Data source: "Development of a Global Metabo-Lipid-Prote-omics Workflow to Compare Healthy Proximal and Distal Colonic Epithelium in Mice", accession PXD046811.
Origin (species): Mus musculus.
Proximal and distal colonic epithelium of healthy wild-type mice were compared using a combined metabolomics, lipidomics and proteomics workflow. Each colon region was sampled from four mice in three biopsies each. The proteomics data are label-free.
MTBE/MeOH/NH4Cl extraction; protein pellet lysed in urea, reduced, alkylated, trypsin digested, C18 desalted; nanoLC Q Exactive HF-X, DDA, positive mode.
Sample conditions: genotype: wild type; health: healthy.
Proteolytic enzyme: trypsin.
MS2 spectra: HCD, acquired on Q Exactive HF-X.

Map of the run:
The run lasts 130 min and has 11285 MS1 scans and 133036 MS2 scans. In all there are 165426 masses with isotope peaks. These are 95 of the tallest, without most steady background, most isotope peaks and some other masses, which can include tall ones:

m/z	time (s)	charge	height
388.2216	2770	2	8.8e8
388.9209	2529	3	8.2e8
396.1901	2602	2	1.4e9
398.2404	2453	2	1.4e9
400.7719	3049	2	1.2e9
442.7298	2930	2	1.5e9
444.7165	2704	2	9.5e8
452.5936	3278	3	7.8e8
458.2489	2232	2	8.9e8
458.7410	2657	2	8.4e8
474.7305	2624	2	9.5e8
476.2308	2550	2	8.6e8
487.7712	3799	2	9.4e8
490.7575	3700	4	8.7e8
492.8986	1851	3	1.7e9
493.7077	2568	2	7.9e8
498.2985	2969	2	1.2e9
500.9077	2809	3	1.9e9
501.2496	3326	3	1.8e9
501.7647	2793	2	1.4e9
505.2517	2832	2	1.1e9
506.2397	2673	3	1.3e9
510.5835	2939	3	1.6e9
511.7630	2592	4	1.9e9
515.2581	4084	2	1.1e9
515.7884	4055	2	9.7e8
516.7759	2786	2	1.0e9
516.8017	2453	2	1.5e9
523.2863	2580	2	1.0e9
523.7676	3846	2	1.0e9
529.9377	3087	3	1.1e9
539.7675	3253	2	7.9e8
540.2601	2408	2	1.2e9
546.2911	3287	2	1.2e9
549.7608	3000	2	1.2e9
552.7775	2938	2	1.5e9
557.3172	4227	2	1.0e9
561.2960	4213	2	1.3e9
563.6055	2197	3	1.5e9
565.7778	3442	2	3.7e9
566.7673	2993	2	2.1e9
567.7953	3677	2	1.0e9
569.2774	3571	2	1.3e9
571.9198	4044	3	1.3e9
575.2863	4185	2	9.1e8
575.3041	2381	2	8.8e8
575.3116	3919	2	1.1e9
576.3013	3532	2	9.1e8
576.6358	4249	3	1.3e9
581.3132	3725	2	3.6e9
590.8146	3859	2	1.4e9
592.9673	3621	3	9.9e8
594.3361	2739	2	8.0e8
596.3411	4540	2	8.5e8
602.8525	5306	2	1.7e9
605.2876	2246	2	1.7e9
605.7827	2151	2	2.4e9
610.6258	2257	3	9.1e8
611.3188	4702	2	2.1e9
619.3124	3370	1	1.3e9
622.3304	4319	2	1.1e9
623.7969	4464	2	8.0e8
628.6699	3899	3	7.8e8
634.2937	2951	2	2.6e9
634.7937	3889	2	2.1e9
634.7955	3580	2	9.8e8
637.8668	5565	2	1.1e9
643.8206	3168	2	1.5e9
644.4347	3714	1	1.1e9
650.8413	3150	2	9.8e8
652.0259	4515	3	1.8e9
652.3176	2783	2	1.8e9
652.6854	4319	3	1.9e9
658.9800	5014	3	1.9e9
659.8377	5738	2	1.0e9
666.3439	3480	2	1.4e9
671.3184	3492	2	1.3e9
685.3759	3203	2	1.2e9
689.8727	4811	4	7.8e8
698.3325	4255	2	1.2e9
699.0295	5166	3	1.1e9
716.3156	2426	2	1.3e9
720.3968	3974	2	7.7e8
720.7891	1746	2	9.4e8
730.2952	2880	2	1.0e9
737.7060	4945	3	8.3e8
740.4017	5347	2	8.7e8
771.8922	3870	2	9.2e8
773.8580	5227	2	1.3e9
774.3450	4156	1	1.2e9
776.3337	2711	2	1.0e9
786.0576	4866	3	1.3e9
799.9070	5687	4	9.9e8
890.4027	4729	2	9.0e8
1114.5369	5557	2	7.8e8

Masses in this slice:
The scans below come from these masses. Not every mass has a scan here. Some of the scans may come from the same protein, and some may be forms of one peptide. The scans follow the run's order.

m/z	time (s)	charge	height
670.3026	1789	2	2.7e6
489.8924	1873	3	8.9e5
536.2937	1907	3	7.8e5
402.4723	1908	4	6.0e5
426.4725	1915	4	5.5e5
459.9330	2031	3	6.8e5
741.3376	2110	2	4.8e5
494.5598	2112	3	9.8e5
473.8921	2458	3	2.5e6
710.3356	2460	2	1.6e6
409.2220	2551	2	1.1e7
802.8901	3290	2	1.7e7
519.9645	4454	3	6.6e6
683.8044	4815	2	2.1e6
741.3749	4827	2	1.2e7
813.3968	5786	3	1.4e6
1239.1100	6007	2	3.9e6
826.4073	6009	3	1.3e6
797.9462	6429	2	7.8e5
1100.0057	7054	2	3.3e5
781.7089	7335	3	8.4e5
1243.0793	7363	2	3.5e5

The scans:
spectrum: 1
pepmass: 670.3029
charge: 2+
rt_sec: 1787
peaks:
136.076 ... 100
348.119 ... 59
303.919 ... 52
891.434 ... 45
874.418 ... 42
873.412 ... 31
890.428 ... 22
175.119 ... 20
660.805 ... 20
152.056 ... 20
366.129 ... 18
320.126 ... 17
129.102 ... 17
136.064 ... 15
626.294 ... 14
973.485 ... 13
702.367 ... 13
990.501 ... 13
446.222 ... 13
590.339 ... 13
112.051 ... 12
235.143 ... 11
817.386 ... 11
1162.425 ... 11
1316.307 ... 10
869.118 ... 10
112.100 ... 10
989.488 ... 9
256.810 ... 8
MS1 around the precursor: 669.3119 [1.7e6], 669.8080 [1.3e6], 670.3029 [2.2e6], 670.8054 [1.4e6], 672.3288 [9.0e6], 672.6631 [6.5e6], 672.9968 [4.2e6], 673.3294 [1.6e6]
Rank 1: unassigned

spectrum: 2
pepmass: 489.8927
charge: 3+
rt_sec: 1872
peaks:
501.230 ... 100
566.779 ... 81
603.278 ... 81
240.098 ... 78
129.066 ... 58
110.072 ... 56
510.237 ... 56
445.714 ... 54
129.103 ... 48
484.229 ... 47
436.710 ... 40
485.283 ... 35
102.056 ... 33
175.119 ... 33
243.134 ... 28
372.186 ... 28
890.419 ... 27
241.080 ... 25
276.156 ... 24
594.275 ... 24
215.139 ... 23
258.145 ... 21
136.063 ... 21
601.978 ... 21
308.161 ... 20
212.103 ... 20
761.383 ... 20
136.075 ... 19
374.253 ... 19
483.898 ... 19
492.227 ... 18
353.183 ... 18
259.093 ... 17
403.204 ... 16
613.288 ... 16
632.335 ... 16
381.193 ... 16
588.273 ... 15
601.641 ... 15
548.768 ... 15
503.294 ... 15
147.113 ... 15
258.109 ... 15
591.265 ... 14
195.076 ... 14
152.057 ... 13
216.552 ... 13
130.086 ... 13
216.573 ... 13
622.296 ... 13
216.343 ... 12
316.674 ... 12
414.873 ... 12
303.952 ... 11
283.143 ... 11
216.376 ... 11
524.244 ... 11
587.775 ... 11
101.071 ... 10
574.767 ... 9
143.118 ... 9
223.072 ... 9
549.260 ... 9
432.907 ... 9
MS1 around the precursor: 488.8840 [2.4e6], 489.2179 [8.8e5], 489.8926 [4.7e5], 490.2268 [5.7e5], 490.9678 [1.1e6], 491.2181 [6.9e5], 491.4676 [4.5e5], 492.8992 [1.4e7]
Rank 1: GM[Oxidation]LQ[Deamidated]EEEEEAKR picked at isotope +2
Conf.: 60%
Other contenders: GM[Oxidation]LQEEEEEAKR picked at isotope +3 (prob. 30%)
A deamidated peptide is hard to tell from a heavier isotope of the unmodified one.
From: Capping protein-inhibiting regulator of actin dynamics (Cracd, Q5PR69)
Marked peaks (first sequence): 175.119 y1 +R | 374.253 y3 +AK | 503.294 y4 +E | 632.335 y5 +E | 316.674 y5++ | 761.383 y6 +E | 381.193 y6++ | 890.419 y7 +E | 445.714 y7++ | 510.237 y8++ +E | 574.767 y9++ +Q[Deamidated] | 485.283 y4-H2O | 308.161 y5-NH3++ | 372.186 y6-H2O++ | 436.710 y7-H2O++ | 501.230 y8-H2O++ | 622.296 y10-H2O++ | 102.056 immonium E

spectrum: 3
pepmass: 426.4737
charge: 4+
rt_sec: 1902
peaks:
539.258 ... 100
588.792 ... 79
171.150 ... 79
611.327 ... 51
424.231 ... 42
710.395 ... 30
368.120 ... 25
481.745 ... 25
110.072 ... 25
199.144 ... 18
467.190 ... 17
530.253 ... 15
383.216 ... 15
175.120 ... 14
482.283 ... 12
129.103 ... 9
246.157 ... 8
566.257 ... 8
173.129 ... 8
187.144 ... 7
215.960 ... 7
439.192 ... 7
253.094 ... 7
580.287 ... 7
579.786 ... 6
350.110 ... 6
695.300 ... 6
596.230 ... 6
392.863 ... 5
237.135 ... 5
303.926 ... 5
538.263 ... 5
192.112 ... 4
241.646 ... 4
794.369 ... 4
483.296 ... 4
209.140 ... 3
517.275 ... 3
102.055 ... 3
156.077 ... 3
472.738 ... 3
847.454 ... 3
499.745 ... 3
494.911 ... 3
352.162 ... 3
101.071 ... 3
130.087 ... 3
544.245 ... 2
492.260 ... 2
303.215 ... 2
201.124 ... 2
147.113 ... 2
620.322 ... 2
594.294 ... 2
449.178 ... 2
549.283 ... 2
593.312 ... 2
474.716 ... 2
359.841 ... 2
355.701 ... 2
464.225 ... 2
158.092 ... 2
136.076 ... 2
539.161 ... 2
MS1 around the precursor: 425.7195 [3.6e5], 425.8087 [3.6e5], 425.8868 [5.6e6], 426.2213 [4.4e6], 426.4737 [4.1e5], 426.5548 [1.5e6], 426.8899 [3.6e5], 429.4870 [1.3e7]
Rank 1: QKIM[Oxidation]TIC[Carbamidomethyl]TIDVHAR picked at isotope +1
Conf.: 65%
Other contenders: Q[Deamidated]KIM[Oxidation]TIC[Carbamidomethyl]TIDVHAR (prob. 5%); none of these (prob. 30%)
A deamidated peptide is hard to tell from a heavier isotope of the unmodified one.
From: Dynein, axonemal, heavy chain 9 (Dnah9, B1AR51), if the peptide is right
Marked peaks (first sequence): 175.120 y1 +R | 246.157 y2 +A | 383.216 y3 +H | 192.112 y3++ | 482.283 y4 +V | 241.646 y4++ | 710.395 y6 +ID | 355.701 y6++ | 593.312 y10++ | 158.092 y1-NH3 | 580.287 y5-NH3 | 101.071 a1 | 110.072 immonium H

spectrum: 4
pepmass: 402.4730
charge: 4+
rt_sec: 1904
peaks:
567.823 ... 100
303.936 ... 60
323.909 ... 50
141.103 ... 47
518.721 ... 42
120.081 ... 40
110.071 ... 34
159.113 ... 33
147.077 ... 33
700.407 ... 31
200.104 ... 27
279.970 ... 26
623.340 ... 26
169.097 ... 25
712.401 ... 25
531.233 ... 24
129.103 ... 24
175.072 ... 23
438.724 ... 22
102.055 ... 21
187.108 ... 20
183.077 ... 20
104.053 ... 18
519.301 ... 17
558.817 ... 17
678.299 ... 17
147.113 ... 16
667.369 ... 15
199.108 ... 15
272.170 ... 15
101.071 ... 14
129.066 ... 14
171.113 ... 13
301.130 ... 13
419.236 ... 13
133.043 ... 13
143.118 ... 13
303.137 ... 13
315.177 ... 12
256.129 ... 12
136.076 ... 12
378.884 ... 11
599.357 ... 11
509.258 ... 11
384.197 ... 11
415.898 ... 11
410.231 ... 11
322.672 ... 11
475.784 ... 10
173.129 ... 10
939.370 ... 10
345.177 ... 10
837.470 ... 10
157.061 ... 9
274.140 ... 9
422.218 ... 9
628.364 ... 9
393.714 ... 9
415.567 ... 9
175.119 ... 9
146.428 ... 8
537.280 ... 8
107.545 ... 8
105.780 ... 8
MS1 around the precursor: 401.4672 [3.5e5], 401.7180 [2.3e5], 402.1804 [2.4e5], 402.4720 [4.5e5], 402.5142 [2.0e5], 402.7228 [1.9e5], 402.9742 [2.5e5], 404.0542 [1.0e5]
Rank 1: SSVAQPSLHTAQKPR
Conf.: 99%
Other contenders: none found
From: Glutamyl-tRNA(Gln) amidotransferase subunit B, mitochondrial (Gatb, Q99JT1)
Marked peaks: 175.119 y1 +R | 272.170 y2 +P | 599.357 y5 +AQK | 700.407 y6 +T | 837.470 y7 +H | 419.236 y7++ | 475.784 y8++ +L | 519.301 y9++ +S | 567.823 y10++ +P | 378.884 y10+++ | 667.369 y12++ +AQ | 175.072 b2 +SS | 274.140 b3 +V | 345.177 b4 +A | 410.231 y7-H2O++ | 558.817 y10-H2O++ | 623.340 y11-NH3++ | 157.061 b2-H2O | 256.129 b3-H2O | 147.077 a2 | 101.071 immonium Q | 110.071 immonium H

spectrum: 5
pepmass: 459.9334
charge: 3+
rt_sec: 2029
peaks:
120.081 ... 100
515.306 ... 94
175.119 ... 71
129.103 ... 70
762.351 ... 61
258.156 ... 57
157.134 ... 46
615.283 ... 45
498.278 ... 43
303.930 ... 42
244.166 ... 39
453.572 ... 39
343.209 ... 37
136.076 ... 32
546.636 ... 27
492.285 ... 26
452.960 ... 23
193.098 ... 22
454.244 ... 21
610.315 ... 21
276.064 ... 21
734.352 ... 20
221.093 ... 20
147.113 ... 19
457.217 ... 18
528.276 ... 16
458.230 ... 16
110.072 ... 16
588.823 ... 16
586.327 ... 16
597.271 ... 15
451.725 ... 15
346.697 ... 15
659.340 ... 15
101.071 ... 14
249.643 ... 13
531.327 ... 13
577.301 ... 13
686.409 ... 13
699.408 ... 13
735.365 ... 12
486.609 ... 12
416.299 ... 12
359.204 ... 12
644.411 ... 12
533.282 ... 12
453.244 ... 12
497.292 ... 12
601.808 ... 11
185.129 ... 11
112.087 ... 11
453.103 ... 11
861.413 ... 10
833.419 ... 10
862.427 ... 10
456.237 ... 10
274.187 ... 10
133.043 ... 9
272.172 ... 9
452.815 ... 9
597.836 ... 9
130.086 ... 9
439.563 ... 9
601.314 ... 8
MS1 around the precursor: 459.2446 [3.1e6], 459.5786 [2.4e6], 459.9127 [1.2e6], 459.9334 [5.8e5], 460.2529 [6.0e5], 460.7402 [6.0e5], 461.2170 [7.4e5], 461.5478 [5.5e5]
Rank 1: ALKNHQLEVTPK
Conf.: 90%
Other contenders: none found
From: Serine/threonine-protein kinase TAO3 (Taok3, Q8BYC6)
Marked peaks: 147.113 y1 +K | 244.166 y2 +P | 686.409 y6 | 185.129 b2 +AL | 346.697 b6++ | 129.103 y1-H2O | 130.086 y1-NH3 | 588.823 y10-NH3++ | 157.134 a2 | 101.071 immonium Q | 110.072 immonium H
Likely interfering peptide: RGNEASFVPSRR (3+, m/z 459.24): 175.119 y1 | 457.217 b4 | 515.306 y4 | 615.283 b6 | 762.351 b7

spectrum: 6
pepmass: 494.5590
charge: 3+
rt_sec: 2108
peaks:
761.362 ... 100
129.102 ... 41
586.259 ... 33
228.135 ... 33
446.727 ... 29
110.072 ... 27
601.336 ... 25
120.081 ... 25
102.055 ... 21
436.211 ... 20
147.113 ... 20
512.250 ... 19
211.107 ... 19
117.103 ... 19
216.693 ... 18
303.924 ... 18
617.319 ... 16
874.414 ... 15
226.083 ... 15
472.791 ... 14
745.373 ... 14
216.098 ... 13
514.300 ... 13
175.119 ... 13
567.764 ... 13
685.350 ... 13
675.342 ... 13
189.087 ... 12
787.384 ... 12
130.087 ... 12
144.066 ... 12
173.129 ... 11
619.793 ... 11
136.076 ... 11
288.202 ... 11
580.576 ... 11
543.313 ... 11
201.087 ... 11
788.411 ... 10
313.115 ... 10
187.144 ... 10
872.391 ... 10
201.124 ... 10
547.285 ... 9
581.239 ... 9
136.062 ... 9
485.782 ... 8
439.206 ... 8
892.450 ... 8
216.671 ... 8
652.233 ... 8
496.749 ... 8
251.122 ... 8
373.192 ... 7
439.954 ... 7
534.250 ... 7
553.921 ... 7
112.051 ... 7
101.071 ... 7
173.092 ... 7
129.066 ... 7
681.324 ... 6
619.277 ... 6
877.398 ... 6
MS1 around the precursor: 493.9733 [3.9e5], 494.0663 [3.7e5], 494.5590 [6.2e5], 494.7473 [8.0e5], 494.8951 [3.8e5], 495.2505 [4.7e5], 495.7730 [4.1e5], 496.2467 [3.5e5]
Rank 1: ENSQMFQGRPC[Carbamidomethyl]K
Conf.: 99%
Other contenders: none found
From: Carboxypeptidase D (Cpd, O89001)
Marked peaks: 147.113 y1 +K | 617.319 y5 | 745.373 y6 +Q | 373.192 y6++ | 892.450 y7 +F | 446.727 y7++ | 512.250 y8++ +M | 619.793 y10++ +SQ | 129.102 y1-H2O | 130.087 y1-NH3 | 567.764 y9-NH3++ | 226.083 b2-H2O | 313.115 b3-H2O | 102.055 a1 | 216.098 a2 | 101.071 immonium Q | 120.081 immonium F

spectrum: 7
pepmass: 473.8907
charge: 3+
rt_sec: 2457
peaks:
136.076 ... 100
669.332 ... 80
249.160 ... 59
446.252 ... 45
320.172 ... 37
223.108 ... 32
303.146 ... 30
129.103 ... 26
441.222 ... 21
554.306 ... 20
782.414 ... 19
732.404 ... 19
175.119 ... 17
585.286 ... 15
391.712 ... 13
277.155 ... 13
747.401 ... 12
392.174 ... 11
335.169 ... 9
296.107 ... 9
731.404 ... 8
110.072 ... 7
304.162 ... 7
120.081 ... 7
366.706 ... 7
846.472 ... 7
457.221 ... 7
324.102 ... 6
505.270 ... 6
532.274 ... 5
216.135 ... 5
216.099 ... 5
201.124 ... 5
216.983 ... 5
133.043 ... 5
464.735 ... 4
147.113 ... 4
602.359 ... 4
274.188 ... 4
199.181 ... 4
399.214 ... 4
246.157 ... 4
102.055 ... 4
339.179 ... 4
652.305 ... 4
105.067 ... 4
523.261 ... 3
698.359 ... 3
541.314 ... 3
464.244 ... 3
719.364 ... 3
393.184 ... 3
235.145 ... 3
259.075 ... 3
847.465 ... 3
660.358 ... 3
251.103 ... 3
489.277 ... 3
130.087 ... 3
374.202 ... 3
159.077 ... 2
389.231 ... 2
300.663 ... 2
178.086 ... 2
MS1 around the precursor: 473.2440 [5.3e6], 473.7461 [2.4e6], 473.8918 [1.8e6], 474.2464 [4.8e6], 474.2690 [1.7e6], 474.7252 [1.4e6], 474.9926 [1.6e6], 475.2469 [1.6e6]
Rank 1: SYC[Carbamidomethyl]YVSKEEVR
Conf.: 99%
Other contenders: none found
From: Isopentenyl-diphosphate Delta-isomerase 1 (Idi1, P58044)
Marked peaks: 175.119 y1 +R | 274.188 y2 +V | 532.274 y4 +EE | 747.401 y6 +SK | 374.202 y6++ | 846.472 y7 +V | 505.270 y8++ +Y | 585.286 y9++ +C[Carbamidomethyl] | 251.103 b2 +SY | 223.108 a2 | 102.055 immonium E | 133.043 immonium C(cam) | 136.076 immonium Y

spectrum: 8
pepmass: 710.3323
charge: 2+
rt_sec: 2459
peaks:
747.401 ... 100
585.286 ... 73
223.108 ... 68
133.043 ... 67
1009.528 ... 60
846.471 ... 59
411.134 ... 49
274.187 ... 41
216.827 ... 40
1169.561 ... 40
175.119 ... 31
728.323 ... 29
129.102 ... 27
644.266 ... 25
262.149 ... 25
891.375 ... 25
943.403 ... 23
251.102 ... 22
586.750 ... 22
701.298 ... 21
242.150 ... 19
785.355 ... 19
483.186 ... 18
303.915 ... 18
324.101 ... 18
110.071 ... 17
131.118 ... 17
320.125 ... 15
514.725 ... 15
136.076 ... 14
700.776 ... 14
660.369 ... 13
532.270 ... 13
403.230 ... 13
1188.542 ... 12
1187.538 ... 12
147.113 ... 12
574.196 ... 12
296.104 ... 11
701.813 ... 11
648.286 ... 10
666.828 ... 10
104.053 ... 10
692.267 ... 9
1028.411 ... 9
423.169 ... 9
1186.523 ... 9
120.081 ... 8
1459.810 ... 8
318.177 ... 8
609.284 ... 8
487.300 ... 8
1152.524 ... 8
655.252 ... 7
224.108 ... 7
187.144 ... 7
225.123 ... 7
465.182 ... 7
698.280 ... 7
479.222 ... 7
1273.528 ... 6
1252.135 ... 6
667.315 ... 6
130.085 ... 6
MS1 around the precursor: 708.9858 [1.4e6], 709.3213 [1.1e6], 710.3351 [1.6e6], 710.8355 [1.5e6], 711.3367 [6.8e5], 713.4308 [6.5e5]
Same neutral mass as scan 7, in a different charge state and at about the same time. Recurring here: that scan's b2, y1, y2, y4, y6, y7 and y9++.
Rank 1: SYC[Carbamidomethyl]YVSKEEVR
Conf.: 99%
Other contenders: none found
From: Isopentenyl-diphosphate Delta-isomerase 1 (Idi1, P58044)
Marked peaks: 175.119 y1 +R | 274.187 y2 +V | 403.230 y3 +E | 532.270 y4 +E | 660.369 y5 +K | 747.401 y6 +S | 846.471 y7 +V | 1009.528 y8 +Y | 1169.561 y9 +C[Carbamidomethyl] | 585.286 y9++ | 251.102 b2 +SY | 411.134 b3 +C[Carbamidomethyl] | 574.196 b4 +Y | 1152.524 y9-NH3 | 655.252 b5-H2O | 223.108 a2 | 701.813 precursor-NH3++ | 296.104 int YC[Carbamidomethyl]-CO | 324.101 int YC[Carbamidomethyl] | 423.169 int C[Carbamidomethyl]YV | 133.043 immonium C(cam) | 136.076 immonium Y

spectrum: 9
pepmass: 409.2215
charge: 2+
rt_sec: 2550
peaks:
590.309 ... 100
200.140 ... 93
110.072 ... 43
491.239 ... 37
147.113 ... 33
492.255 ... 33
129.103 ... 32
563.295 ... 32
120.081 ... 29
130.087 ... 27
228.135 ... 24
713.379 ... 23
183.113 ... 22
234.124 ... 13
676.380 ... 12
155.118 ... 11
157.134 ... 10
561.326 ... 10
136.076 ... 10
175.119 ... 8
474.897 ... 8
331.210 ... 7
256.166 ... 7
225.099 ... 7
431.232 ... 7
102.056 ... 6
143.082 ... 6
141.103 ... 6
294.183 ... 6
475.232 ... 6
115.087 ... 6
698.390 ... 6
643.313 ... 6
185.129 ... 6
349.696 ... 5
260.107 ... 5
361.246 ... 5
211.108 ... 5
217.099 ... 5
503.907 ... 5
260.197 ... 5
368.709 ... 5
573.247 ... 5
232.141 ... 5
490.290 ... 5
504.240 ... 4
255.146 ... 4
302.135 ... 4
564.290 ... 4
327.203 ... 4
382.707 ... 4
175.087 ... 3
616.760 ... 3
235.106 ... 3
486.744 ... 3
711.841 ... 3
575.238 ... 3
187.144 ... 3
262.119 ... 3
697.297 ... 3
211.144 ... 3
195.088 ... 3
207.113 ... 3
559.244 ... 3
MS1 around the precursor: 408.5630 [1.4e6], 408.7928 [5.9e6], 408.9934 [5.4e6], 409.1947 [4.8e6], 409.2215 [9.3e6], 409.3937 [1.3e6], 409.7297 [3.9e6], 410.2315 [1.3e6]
Rank 1: NIVC[Carbamidomethyl]VGR
Conf.: 99%
Other contenders: none found
From: Oxaloacetate tautomerase FAHD1, mitochondrial (Fahd1, Q8R0F8)
Marked peaks: 175.119 y1 +R | 232.141 y2 +G | 331.210 y3 +V | 491.239 y4 +C[Carbamidomethyl] | 590.309 y5 +V | 228.135 b2 +NI | 327.203 b3 +V | 211.108 b2-NH3 | 200.140 a2

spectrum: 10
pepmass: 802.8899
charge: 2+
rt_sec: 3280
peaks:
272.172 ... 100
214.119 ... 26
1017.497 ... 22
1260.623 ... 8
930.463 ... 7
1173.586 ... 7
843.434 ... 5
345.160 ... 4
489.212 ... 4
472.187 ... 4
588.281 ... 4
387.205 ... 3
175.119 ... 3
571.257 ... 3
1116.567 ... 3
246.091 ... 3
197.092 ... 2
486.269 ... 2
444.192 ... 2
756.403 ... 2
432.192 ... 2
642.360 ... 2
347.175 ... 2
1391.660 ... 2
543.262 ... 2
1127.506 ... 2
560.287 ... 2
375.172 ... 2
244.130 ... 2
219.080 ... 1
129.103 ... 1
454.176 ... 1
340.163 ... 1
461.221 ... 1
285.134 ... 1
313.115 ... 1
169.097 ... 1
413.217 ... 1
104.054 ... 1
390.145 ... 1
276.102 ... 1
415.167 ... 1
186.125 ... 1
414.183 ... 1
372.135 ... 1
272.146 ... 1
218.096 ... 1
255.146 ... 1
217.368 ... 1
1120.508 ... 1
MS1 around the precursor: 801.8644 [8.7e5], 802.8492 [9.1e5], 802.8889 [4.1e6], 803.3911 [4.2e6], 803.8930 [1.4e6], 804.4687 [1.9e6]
Rank 1: VNMSGVSSSNGVVDPR
Conf.: 99%
Other contenders: none found
From: Ubiquitin-conjugating enzyme E2 variant 1 (Ube2v1, Q9CZY3)
Marked peaks: 175.119 y1 +R | 272.172 y2 +P | 486.269 y4 +VD | 642.360 y6 +GV | 756.403 y7 +N | 843.434 y8 +S | 930.463 y9 +S | 1017.497 y10 +S | 1116.567 y11 +V | 1173.586 y12 +G | 1260.623 y13 +S | 1391.660 y14 +M | 214.119 b2 +VN | 345.160 b3 +M | 432.192 b4 +S | 489.212 b5 +G | 588.281 b6 +V | 255.146 y2-NH3 | 413.217 y8-H2O++ | 197.092 b2-NH3 | 414.183 b4-H2O | 415.167 b4-NH3 | 472.187 b5-NH3 | 571.257 b6-NH3 | 186.125 a2 | 461.221 a5 | 560.287 a6 | 218.096 int NM-CO | 219.080 int MS | 244.130 int SGV | 246.091 int NM | 276.102 int MSG | 375.172 int MSGV | 390.145 int NMSG | 104.054 immonium M

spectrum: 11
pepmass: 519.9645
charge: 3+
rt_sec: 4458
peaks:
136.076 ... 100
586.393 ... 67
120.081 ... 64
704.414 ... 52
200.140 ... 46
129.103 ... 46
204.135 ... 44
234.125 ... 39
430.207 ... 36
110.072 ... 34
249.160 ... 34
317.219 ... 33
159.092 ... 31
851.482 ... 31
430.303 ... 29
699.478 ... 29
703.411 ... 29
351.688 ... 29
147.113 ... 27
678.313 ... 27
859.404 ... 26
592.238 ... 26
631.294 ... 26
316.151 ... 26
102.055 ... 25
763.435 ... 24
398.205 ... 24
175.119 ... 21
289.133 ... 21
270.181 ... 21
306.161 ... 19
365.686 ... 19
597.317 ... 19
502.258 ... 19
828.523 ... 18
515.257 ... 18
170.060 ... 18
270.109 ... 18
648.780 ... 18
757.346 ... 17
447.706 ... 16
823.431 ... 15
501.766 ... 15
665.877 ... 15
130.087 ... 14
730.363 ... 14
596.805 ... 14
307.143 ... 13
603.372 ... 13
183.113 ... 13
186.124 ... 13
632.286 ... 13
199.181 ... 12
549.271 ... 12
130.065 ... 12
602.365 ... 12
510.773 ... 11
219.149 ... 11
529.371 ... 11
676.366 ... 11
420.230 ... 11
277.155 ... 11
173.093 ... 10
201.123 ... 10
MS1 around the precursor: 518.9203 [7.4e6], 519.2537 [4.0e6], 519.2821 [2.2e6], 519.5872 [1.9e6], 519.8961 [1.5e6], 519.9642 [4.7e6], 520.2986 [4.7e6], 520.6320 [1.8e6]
Rank 1: NLHHEVELGVLLGK
Conf.: 99%
Other contenders: none found
From: Oxaloacetate tautomerase FAHD1, mitochondrial (Fahd1, Q8R0F8)
Marked peaks: 147.113 y1 +K | 204.135 y2 +G | 317.219 y3 +L | 430.303 y4 +L | 529.371 y5 +V | 586.393 y6 +G | 699.478 y7 +L | 828.523 y8 +E | 665.877 y12++ | 631.294 b5 | 316.151 b5++ | 730.363 b6 +V | 365.686 b6++ | 859.404 b7 +E | 430.207 b7++ | 515.257 b9++ +LG | 129.103 y1-H2O | 130.087 y1-NH3 | 186.124 y2-H2O | 307.143 b5-H2O++ | 200.140 a2 | 270.181 int LGV | 102.055 immonium E | 110.072 immonium H

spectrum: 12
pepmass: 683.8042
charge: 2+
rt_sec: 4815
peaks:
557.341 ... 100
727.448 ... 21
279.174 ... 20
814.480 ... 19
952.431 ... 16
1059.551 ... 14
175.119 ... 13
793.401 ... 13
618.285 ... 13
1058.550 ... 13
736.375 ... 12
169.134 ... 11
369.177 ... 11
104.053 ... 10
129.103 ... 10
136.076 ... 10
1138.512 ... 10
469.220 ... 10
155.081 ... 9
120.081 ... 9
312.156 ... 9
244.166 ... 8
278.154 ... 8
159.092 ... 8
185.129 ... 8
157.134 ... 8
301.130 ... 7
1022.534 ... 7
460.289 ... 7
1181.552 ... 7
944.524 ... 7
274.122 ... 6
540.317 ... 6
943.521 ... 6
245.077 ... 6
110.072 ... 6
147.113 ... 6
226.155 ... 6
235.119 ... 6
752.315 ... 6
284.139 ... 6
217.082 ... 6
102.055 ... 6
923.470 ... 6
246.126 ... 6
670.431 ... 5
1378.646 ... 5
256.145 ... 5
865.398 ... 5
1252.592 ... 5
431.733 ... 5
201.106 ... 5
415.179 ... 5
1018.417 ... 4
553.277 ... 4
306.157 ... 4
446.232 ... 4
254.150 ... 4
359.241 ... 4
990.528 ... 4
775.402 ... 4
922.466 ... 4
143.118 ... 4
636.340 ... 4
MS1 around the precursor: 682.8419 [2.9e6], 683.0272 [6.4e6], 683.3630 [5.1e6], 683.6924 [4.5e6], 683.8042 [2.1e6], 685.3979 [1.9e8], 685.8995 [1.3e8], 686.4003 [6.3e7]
Rank 1: MPWSITEEDMK
Conf.: 99%
Other contenders: none found
From: Exosome complex exonuclease RRP44 (Dis3, Q9CSH3)
Marked peaks: 147.113 y1 +K | 278.154 y2 +M | 752.315 y6 | 865.398 y7 +I | 952.431 y8 +S | 1138.512 y9 +W | 618.285 y10++ +P | 415.179 b3 +MPW | 129.103 y1-H2O | 201.106 a2 | 102.055 immonium E | 104.053 immonium M | 159.092 immonium W
Likely interfering peptide: APHYPGIGPVDESGIPTAIR (3+, m/z 683.03): 175.119 y1 | 306.157 b3 | 359.241 y3 | 460.289 y4 | 469.220 b4 | 557.341 y5 | 727.448 y7 | 736.375 b7 | 793.401 b8 | 814.480 y8 | 943.521 y9 | 1058.550 y10

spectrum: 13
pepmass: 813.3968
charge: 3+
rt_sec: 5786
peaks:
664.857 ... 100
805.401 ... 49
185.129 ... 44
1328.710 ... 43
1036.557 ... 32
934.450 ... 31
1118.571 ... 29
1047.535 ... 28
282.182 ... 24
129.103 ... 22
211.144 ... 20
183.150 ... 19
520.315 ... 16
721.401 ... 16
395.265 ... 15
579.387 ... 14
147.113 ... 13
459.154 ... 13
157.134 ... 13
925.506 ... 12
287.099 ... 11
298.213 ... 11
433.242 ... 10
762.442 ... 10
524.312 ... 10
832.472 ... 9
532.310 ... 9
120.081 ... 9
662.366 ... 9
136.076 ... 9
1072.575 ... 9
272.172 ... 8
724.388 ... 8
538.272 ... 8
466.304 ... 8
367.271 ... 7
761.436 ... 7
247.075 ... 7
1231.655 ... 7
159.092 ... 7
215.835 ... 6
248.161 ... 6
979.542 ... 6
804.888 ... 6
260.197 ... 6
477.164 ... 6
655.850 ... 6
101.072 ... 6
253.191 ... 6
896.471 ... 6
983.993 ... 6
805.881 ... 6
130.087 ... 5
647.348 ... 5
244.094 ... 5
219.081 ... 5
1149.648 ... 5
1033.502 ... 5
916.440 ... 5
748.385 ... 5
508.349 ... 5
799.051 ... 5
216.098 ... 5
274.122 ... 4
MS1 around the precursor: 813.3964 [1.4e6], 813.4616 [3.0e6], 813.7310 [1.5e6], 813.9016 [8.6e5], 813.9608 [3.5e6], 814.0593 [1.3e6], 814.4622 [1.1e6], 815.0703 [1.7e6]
Rank 1: [Carbamyl]-DQWTKYEEDKFYLEPYLK
Conf.: 15%
Other contenders: DQWTKYEEDK[Carbamyl]FYLEPYLK (prob. 10%); DQWTK[Carbamyl]YEEDKFYLEPYLK (prob. 10%); none of these (prob. 65%)
These differ only in where the modification sits.
From: Cytochrome b-c1 complex subunit 7 (Uqcrb, Q9D855), if the peptide is right
Marked peaks (first sequence): 147.113 y1 +K | 260.197 y2 +L | 520.315 y4 +PY | 762.442 y6 +LE | 925.506 y7 +Y | 1072.575 y8 +F | 287.099 b2 +[Carbamyl]-DQ | 129.103 y1-H2O | 130.087 y1-NH3 | 101.072 immonium Q | 120.081 immonium F | 136.076 immonium Y | 159.092 immonium W

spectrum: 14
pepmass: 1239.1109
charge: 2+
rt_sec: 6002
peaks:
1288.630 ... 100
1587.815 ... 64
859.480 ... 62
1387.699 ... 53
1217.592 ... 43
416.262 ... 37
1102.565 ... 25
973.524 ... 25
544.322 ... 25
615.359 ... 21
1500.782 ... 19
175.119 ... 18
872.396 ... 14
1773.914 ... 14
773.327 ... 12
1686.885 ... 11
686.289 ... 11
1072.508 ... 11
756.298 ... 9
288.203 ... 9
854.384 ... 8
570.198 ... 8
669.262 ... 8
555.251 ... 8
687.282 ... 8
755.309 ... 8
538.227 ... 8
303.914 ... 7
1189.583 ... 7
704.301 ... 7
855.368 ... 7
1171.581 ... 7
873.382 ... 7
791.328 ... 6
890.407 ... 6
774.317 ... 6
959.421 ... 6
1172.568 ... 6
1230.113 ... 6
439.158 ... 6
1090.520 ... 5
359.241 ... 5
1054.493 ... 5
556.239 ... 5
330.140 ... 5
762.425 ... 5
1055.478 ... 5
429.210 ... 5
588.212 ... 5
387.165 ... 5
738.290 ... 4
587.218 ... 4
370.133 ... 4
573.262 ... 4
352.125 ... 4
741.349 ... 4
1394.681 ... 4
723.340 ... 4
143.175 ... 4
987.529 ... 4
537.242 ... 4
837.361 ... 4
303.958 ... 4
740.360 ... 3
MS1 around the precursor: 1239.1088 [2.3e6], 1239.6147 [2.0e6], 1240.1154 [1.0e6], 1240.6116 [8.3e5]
Rank 1: VSNGAGSMSVSLVADENPFAQGALR
Conf.: 99%
Other contenders: none found
From: Gelsolin (Gsn, P13020)
Marked peaks: 175.119 y1 +R | 288.203 y2 +L | 359.241 y3 +A | 416.262 y4 +G | 544.322 y5 +Q | 615.359 y6 +A | 762.425 y7 +F | 859.480 y8 +P | 973.524 y9 +N | 1102.565 y10 +E | 1217.592 y11 +D | 1288.630 y12 +A | 1387.699 y13 +V | 1500.782 y14 +L | 1587.815 y15 +S | 1686.885 y16 +V | 1773.914 y17 +S | 429.210 b5 | 573.262 b7 +GS | 704.301 b8 +M | 890.407 b10 +SV | 1090.520 b12 +SL | 1189.583 b13 +V | 555.251 b7-H2O | 556.239 b7-NH3 | 686.289 b8-H2O | 687.282 b8-NH3 | 773.327 b9-H2O | 774.317 b9-NH3 | 872.396 b10-H2O | 873.382 b10-NH3 | 959.421 b11-H2O | 1072.508 b12-H2O | 1171.581 b13-H2O | 1172.568 b13-NH3 | 1230.113 precursor-H2O++ | 330.140 int SNGA

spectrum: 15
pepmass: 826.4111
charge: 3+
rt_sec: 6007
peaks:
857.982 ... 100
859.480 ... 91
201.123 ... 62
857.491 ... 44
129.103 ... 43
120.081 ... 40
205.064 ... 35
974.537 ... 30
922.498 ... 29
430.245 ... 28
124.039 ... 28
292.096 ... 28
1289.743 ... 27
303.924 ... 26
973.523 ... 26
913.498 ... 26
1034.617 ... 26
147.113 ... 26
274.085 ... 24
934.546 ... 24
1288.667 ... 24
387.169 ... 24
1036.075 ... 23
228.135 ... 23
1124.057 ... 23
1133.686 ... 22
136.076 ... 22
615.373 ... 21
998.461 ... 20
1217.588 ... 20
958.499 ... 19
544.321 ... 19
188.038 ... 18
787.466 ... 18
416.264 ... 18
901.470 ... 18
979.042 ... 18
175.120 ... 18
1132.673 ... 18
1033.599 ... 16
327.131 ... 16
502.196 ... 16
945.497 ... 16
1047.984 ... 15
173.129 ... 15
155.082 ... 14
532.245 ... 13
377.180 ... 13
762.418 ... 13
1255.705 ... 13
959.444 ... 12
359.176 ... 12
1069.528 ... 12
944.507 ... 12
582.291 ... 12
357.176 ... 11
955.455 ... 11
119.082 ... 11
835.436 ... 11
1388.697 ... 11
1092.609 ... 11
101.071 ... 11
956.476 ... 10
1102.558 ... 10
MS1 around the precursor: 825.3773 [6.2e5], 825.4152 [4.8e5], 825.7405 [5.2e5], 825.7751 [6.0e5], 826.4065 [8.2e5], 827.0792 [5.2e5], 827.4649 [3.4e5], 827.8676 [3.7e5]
Same neutral mass as scan 14, at another charge and at about the same time. The peaks in common include that scan's y1, y4, y5, y7, y8, y9, y10 and y11.
Rank 1: VSNGAGSMSVSLVADENPFAQGALR
Conf.: 90%
Other contenders: none found
From: Gelsolin (Gsn, P13020)
Marked peaks: 175.120 y1 +R | 416.264 y4 +GAL | 544.321 y5 +Q | 762.418 y7 +FA | 859.480 y8 +P | 430.245 y8++ | 973.523 y9 +N | 1102.558 y10 +E | 1217.588 y11 +D | 956.476 y9-NH3 | 835.436 y16-NH3++ | 959.444 b11-H2O | 101.071 immonium Q | 120.081 immonium F

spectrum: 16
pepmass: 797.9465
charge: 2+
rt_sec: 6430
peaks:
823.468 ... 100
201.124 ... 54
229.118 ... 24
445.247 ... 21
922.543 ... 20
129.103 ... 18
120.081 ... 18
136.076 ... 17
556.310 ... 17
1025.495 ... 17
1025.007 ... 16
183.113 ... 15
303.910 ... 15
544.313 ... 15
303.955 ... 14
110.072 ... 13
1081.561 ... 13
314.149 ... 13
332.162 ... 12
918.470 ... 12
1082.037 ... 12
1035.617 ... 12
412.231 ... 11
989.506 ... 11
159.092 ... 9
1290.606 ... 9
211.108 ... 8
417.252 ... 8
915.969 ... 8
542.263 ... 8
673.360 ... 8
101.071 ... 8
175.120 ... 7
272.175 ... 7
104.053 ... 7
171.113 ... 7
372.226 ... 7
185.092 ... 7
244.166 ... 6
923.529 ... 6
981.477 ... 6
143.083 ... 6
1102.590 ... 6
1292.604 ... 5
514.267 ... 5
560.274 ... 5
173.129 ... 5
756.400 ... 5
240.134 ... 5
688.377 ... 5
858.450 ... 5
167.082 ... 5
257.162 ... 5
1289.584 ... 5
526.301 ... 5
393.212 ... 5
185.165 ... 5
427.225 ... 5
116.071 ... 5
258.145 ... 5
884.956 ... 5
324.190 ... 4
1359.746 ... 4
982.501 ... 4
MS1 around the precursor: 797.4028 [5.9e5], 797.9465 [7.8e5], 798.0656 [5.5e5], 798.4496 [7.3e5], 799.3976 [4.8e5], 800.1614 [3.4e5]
Rank 1: DLPSFLVPGLPSPQK
Conf.: 90%
Other contenders: none found
From: Capping protein-inhibiting regulator of actin dynamics (Cracd, Q5PR69)
Marked peaks: 372.226 y3 +PQK | 556.310 y5 +PS | 823.468 y8 +PGL | 412.231 y8++ | 922.543 y9 +V | 1035.617 y10 +L | 229.118 b2 +DL | 560.274 b5 +PSF | 673.360 b6 +L | 129.103 y1-H2O | 257.162 y2-H2O | 258.145 y2-NH3 | 211.108 b2-H2O | 542.263 b5-H2O | 201.124 a2 | 167.082 int PS-H2O | 171.113 int GL | 185.092 int PS | 314.149 int PSF-H2O | 332.162 int PSF | 445.247 int LPSF | 544.313 int PSFLV | 101.071 immonium Q | 120.081 immonium F
Likely interfering peptide: EVLSMDDEIQKLATELYHQK (3+, m/z 797.40): 688.377 y5 | 918.470 y7 | 989.506 y8 | 1102.590 y9

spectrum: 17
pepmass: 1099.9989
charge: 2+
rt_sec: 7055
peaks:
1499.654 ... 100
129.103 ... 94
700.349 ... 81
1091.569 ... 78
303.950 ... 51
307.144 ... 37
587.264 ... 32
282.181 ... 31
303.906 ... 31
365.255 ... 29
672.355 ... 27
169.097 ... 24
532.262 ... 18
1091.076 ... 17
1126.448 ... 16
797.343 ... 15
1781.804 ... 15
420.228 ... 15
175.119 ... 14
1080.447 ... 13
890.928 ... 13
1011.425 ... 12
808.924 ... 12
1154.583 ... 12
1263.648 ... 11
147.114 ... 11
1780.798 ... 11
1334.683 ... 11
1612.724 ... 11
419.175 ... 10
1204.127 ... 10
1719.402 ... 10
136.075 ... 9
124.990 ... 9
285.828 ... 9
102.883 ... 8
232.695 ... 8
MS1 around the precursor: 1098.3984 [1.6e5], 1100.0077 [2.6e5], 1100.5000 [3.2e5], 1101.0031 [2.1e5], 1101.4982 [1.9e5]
Rank 1: C[Pyro-carbamidomethyl]FKPALPYLDVDMMDIC[Carbamidomethyl]K
Conf.: 70%
Other contenders: none of these (prob. 30%)
From: COP9 signalosome complex subunit 3 (Cops3, O88543), if the peptide is right
Marked peaks: 147.114 y1 +K | 307.144 y2 +C[Carbamidomethyl] | 420.228 y3 +I | 797.343 y6 +MMD | 1011.425 y8 +VD | 1126.448 y9 +D | 1499.654 y12 +PYL | 1612.724 y13 +L | 1780.798 y15 +PA | 890.928 y15++ | 419.175 b3 +C[Pyro-carbamidomethyl]FK | 587.264 b5 +PA | 700.349 b6 +L | 129.103 y1-H2O | 672.355 a6 | 169.097 int PA | 282.181 int PAL | 136.075 immonium Y | 1781.804 y15 iso1

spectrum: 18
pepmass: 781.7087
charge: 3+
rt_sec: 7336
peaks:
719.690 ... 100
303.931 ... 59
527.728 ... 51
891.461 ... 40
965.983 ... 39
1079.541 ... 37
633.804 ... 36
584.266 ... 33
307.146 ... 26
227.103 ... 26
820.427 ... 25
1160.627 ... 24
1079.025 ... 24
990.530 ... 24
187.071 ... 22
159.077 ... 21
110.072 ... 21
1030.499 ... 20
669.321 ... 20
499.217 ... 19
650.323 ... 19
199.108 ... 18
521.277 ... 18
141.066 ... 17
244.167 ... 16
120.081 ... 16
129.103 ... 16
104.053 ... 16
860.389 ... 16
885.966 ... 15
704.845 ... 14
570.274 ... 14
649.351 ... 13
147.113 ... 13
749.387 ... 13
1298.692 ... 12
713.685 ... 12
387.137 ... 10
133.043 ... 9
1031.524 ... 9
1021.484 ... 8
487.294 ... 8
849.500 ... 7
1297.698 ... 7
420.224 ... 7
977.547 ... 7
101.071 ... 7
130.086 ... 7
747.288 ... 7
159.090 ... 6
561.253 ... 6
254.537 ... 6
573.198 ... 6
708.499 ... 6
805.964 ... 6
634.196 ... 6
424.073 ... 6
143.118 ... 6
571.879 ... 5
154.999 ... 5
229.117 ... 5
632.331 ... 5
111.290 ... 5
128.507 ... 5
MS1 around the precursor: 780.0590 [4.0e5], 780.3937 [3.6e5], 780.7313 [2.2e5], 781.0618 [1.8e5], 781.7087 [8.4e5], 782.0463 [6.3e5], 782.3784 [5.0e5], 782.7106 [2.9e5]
Rank 1: ADPEC[Carbamidomethyl]C[Carbamidomethyl]SILHGLVAAVETLC[Carbamidomethyl]K
Conf.: 99%
Other contenders: none found
From: Integrator complex subunit 13 (IntS13, Q8QZV7)
Marked peaks: 147.113 y1 +K | 307.146 y2 +C[Carbamidomethyl] | 420.224 y3 +L | 521.277 y4 +T | 650.323 y5 +E | 749.387 y6 +V | 820.427 y7 +A | 891.461 y8 +A | 990.530 y9 +V | 1160.627 y11 +GL | 1297.698 y12 +H | 649.351 y12++ | 805.964 y15++ +SIL | 885.966 y16++ +C[Carbamidomethyl] | 965.983 y17++ +C[Carbamidomethyl] | 1030.499 y18++ +E | 1079.025 y19++ +P | 719.690 y19+++ | 187.071 b2 +AD | 573.198 b5 +PEC[Carbamidomethyl] | 129.103 y1-H2O | 130.086 y1-NH3 | 1021.484 y18-H2O++ | 159.077 a2 | 634.196 int PEC[Carbamidomethyl]C[Carbamidomethyl]S | 110.072 immonium H | 133.043 immonium C(cam)

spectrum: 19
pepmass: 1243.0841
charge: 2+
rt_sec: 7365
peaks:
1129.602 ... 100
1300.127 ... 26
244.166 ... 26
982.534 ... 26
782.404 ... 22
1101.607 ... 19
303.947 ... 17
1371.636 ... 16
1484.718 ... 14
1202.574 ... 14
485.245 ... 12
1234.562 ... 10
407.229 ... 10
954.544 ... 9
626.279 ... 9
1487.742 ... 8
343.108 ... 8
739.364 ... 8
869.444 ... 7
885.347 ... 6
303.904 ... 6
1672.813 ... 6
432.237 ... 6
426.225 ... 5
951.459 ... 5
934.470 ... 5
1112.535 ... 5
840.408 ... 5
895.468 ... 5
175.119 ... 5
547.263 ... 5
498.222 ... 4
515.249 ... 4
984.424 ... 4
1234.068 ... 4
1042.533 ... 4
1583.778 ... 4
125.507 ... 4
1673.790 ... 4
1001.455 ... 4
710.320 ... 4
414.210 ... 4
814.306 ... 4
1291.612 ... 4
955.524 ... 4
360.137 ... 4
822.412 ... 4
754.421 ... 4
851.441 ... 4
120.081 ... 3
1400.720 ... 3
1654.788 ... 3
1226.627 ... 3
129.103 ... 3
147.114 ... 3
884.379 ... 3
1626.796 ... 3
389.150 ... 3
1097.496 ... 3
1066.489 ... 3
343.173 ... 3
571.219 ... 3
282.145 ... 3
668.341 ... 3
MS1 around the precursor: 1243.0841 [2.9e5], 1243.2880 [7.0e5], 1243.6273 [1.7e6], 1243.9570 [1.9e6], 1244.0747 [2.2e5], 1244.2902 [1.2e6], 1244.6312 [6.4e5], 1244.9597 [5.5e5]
Rank 1: QAC[Carbamidomethyl]LDQDAVIASFDQLYDAWR
Conf.: 99%
Other contenders: none found
From: Hyaluronan and proteoglycan link protein 1 (Hapln1, Q9QUP5)
Marked peaks: 175.119 y1 +R | 432.237 y3 +AW | 547.263 y4 +D | 710.320 y5 +Y | 951.459 y7 +QL | 1066.489 y8 +D | 1371.636 y11 +ASF | 1484.718 y12 +I | 1583.778 y13 +V | 360.137 b3 +QAC[Carbamidomethyl] | 1001.455 b9 | 343.108 b3-NH3 | 571.219 b5-NH3 | 814.306 b7-NH3 | 885.347 b8-NH3 | 984.424 b9-NH3 | 1097.496 b10-NH3 | 1234.068 precursor-H2O++ | 1234.562 precursor-NH3++ | 389.150 int C[Carbamidomethyl]LD | 120.081 immonium F

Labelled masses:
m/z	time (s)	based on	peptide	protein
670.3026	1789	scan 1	no label	-
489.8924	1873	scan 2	GM[Oxidation]LQ[Deamidated]EEEEEAKR picked at isotope +2 (uncertain)	Cracd
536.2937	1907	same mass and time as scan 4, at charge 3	SSVAQPSLHTAQKPR	Gatb
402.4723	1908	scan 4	SSVAQPSLHTAQKPR	Gatb
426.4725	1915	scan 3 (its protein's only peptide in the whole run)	QKIM[Oxidation]TIC[Carbamidomethyl]TIDVHAR picked at isotope +1 (uncertain)	Dnah9, if the peptide is right (rests on one peptide)
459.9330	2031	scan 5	ALKNHQLEVTPK	Taok3
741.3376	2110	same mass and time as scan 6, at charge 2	ENSQMFQGRPC[Carbamidomethyl]K	Cpd
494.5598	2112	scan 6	ENSQMFQGRPC[Carbamidomethyl]K	Cpd
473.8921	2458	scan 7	SYC[Carbamidomethyl]YVSKEEVR	Idi1
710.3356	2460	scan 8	SYC[Carbamidomethyl]YVSKEEVR	Idi1
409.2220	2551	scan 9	NIVC[Carbamidomethyl]VGR	Fahd1
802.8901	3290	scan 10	VNMSGVSSSNGVVDPR	Ube2v1
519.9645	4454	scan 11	NLHHEVELGVLLGK	Fahd1
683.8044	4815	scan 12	MPWSITEEDMK	Dis3
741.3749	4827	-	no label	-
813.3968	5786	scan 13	[Carbamyl]-DQWTKYEEDKFYLEPYLK (only a guess)	Uqcrb, if the peptide is right
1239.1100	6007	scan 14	VSNGAGSMSVSLVADENPFAQGALR	Gsn
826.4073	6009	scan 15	VSNGAGSMSVSLVADENPFAQGALR	Gsn
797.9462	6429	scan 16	DLPSFLVPGLPSPQK	Cracd
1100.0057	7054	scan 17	C[Pyro-carbamidomethyl]FKPALPYLDVDMMDIC[Carbamidomethyl]K (uncertain)	Cops3, if the peptide is right
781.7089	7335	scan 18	ADPEC[Carbamidomethyl]C[Carbamidomethyl]SILHGLVAAVETLC[Carbamidomethyl]K	IntS13
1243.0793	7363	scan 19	QAC[Carbamidomethyl]LDQDAVIASFDQLYDAWR	Hapln1

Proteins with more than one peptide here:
- Scans 2 and 16: 2 peptides of Capping protein-inhibiting regulator of actin dynamics (Cracd, Q5PR69). These scans cover residues 462-473 and 856-870 of its 1291 residues.
- Scans 9 and 11: 2 peptides of Oxaloacetate tautomerase FAHD1, mitochondrial (Fahd1, Q8R0F8). These scans cover residues 16-22 and 64-77 of its 221 residues.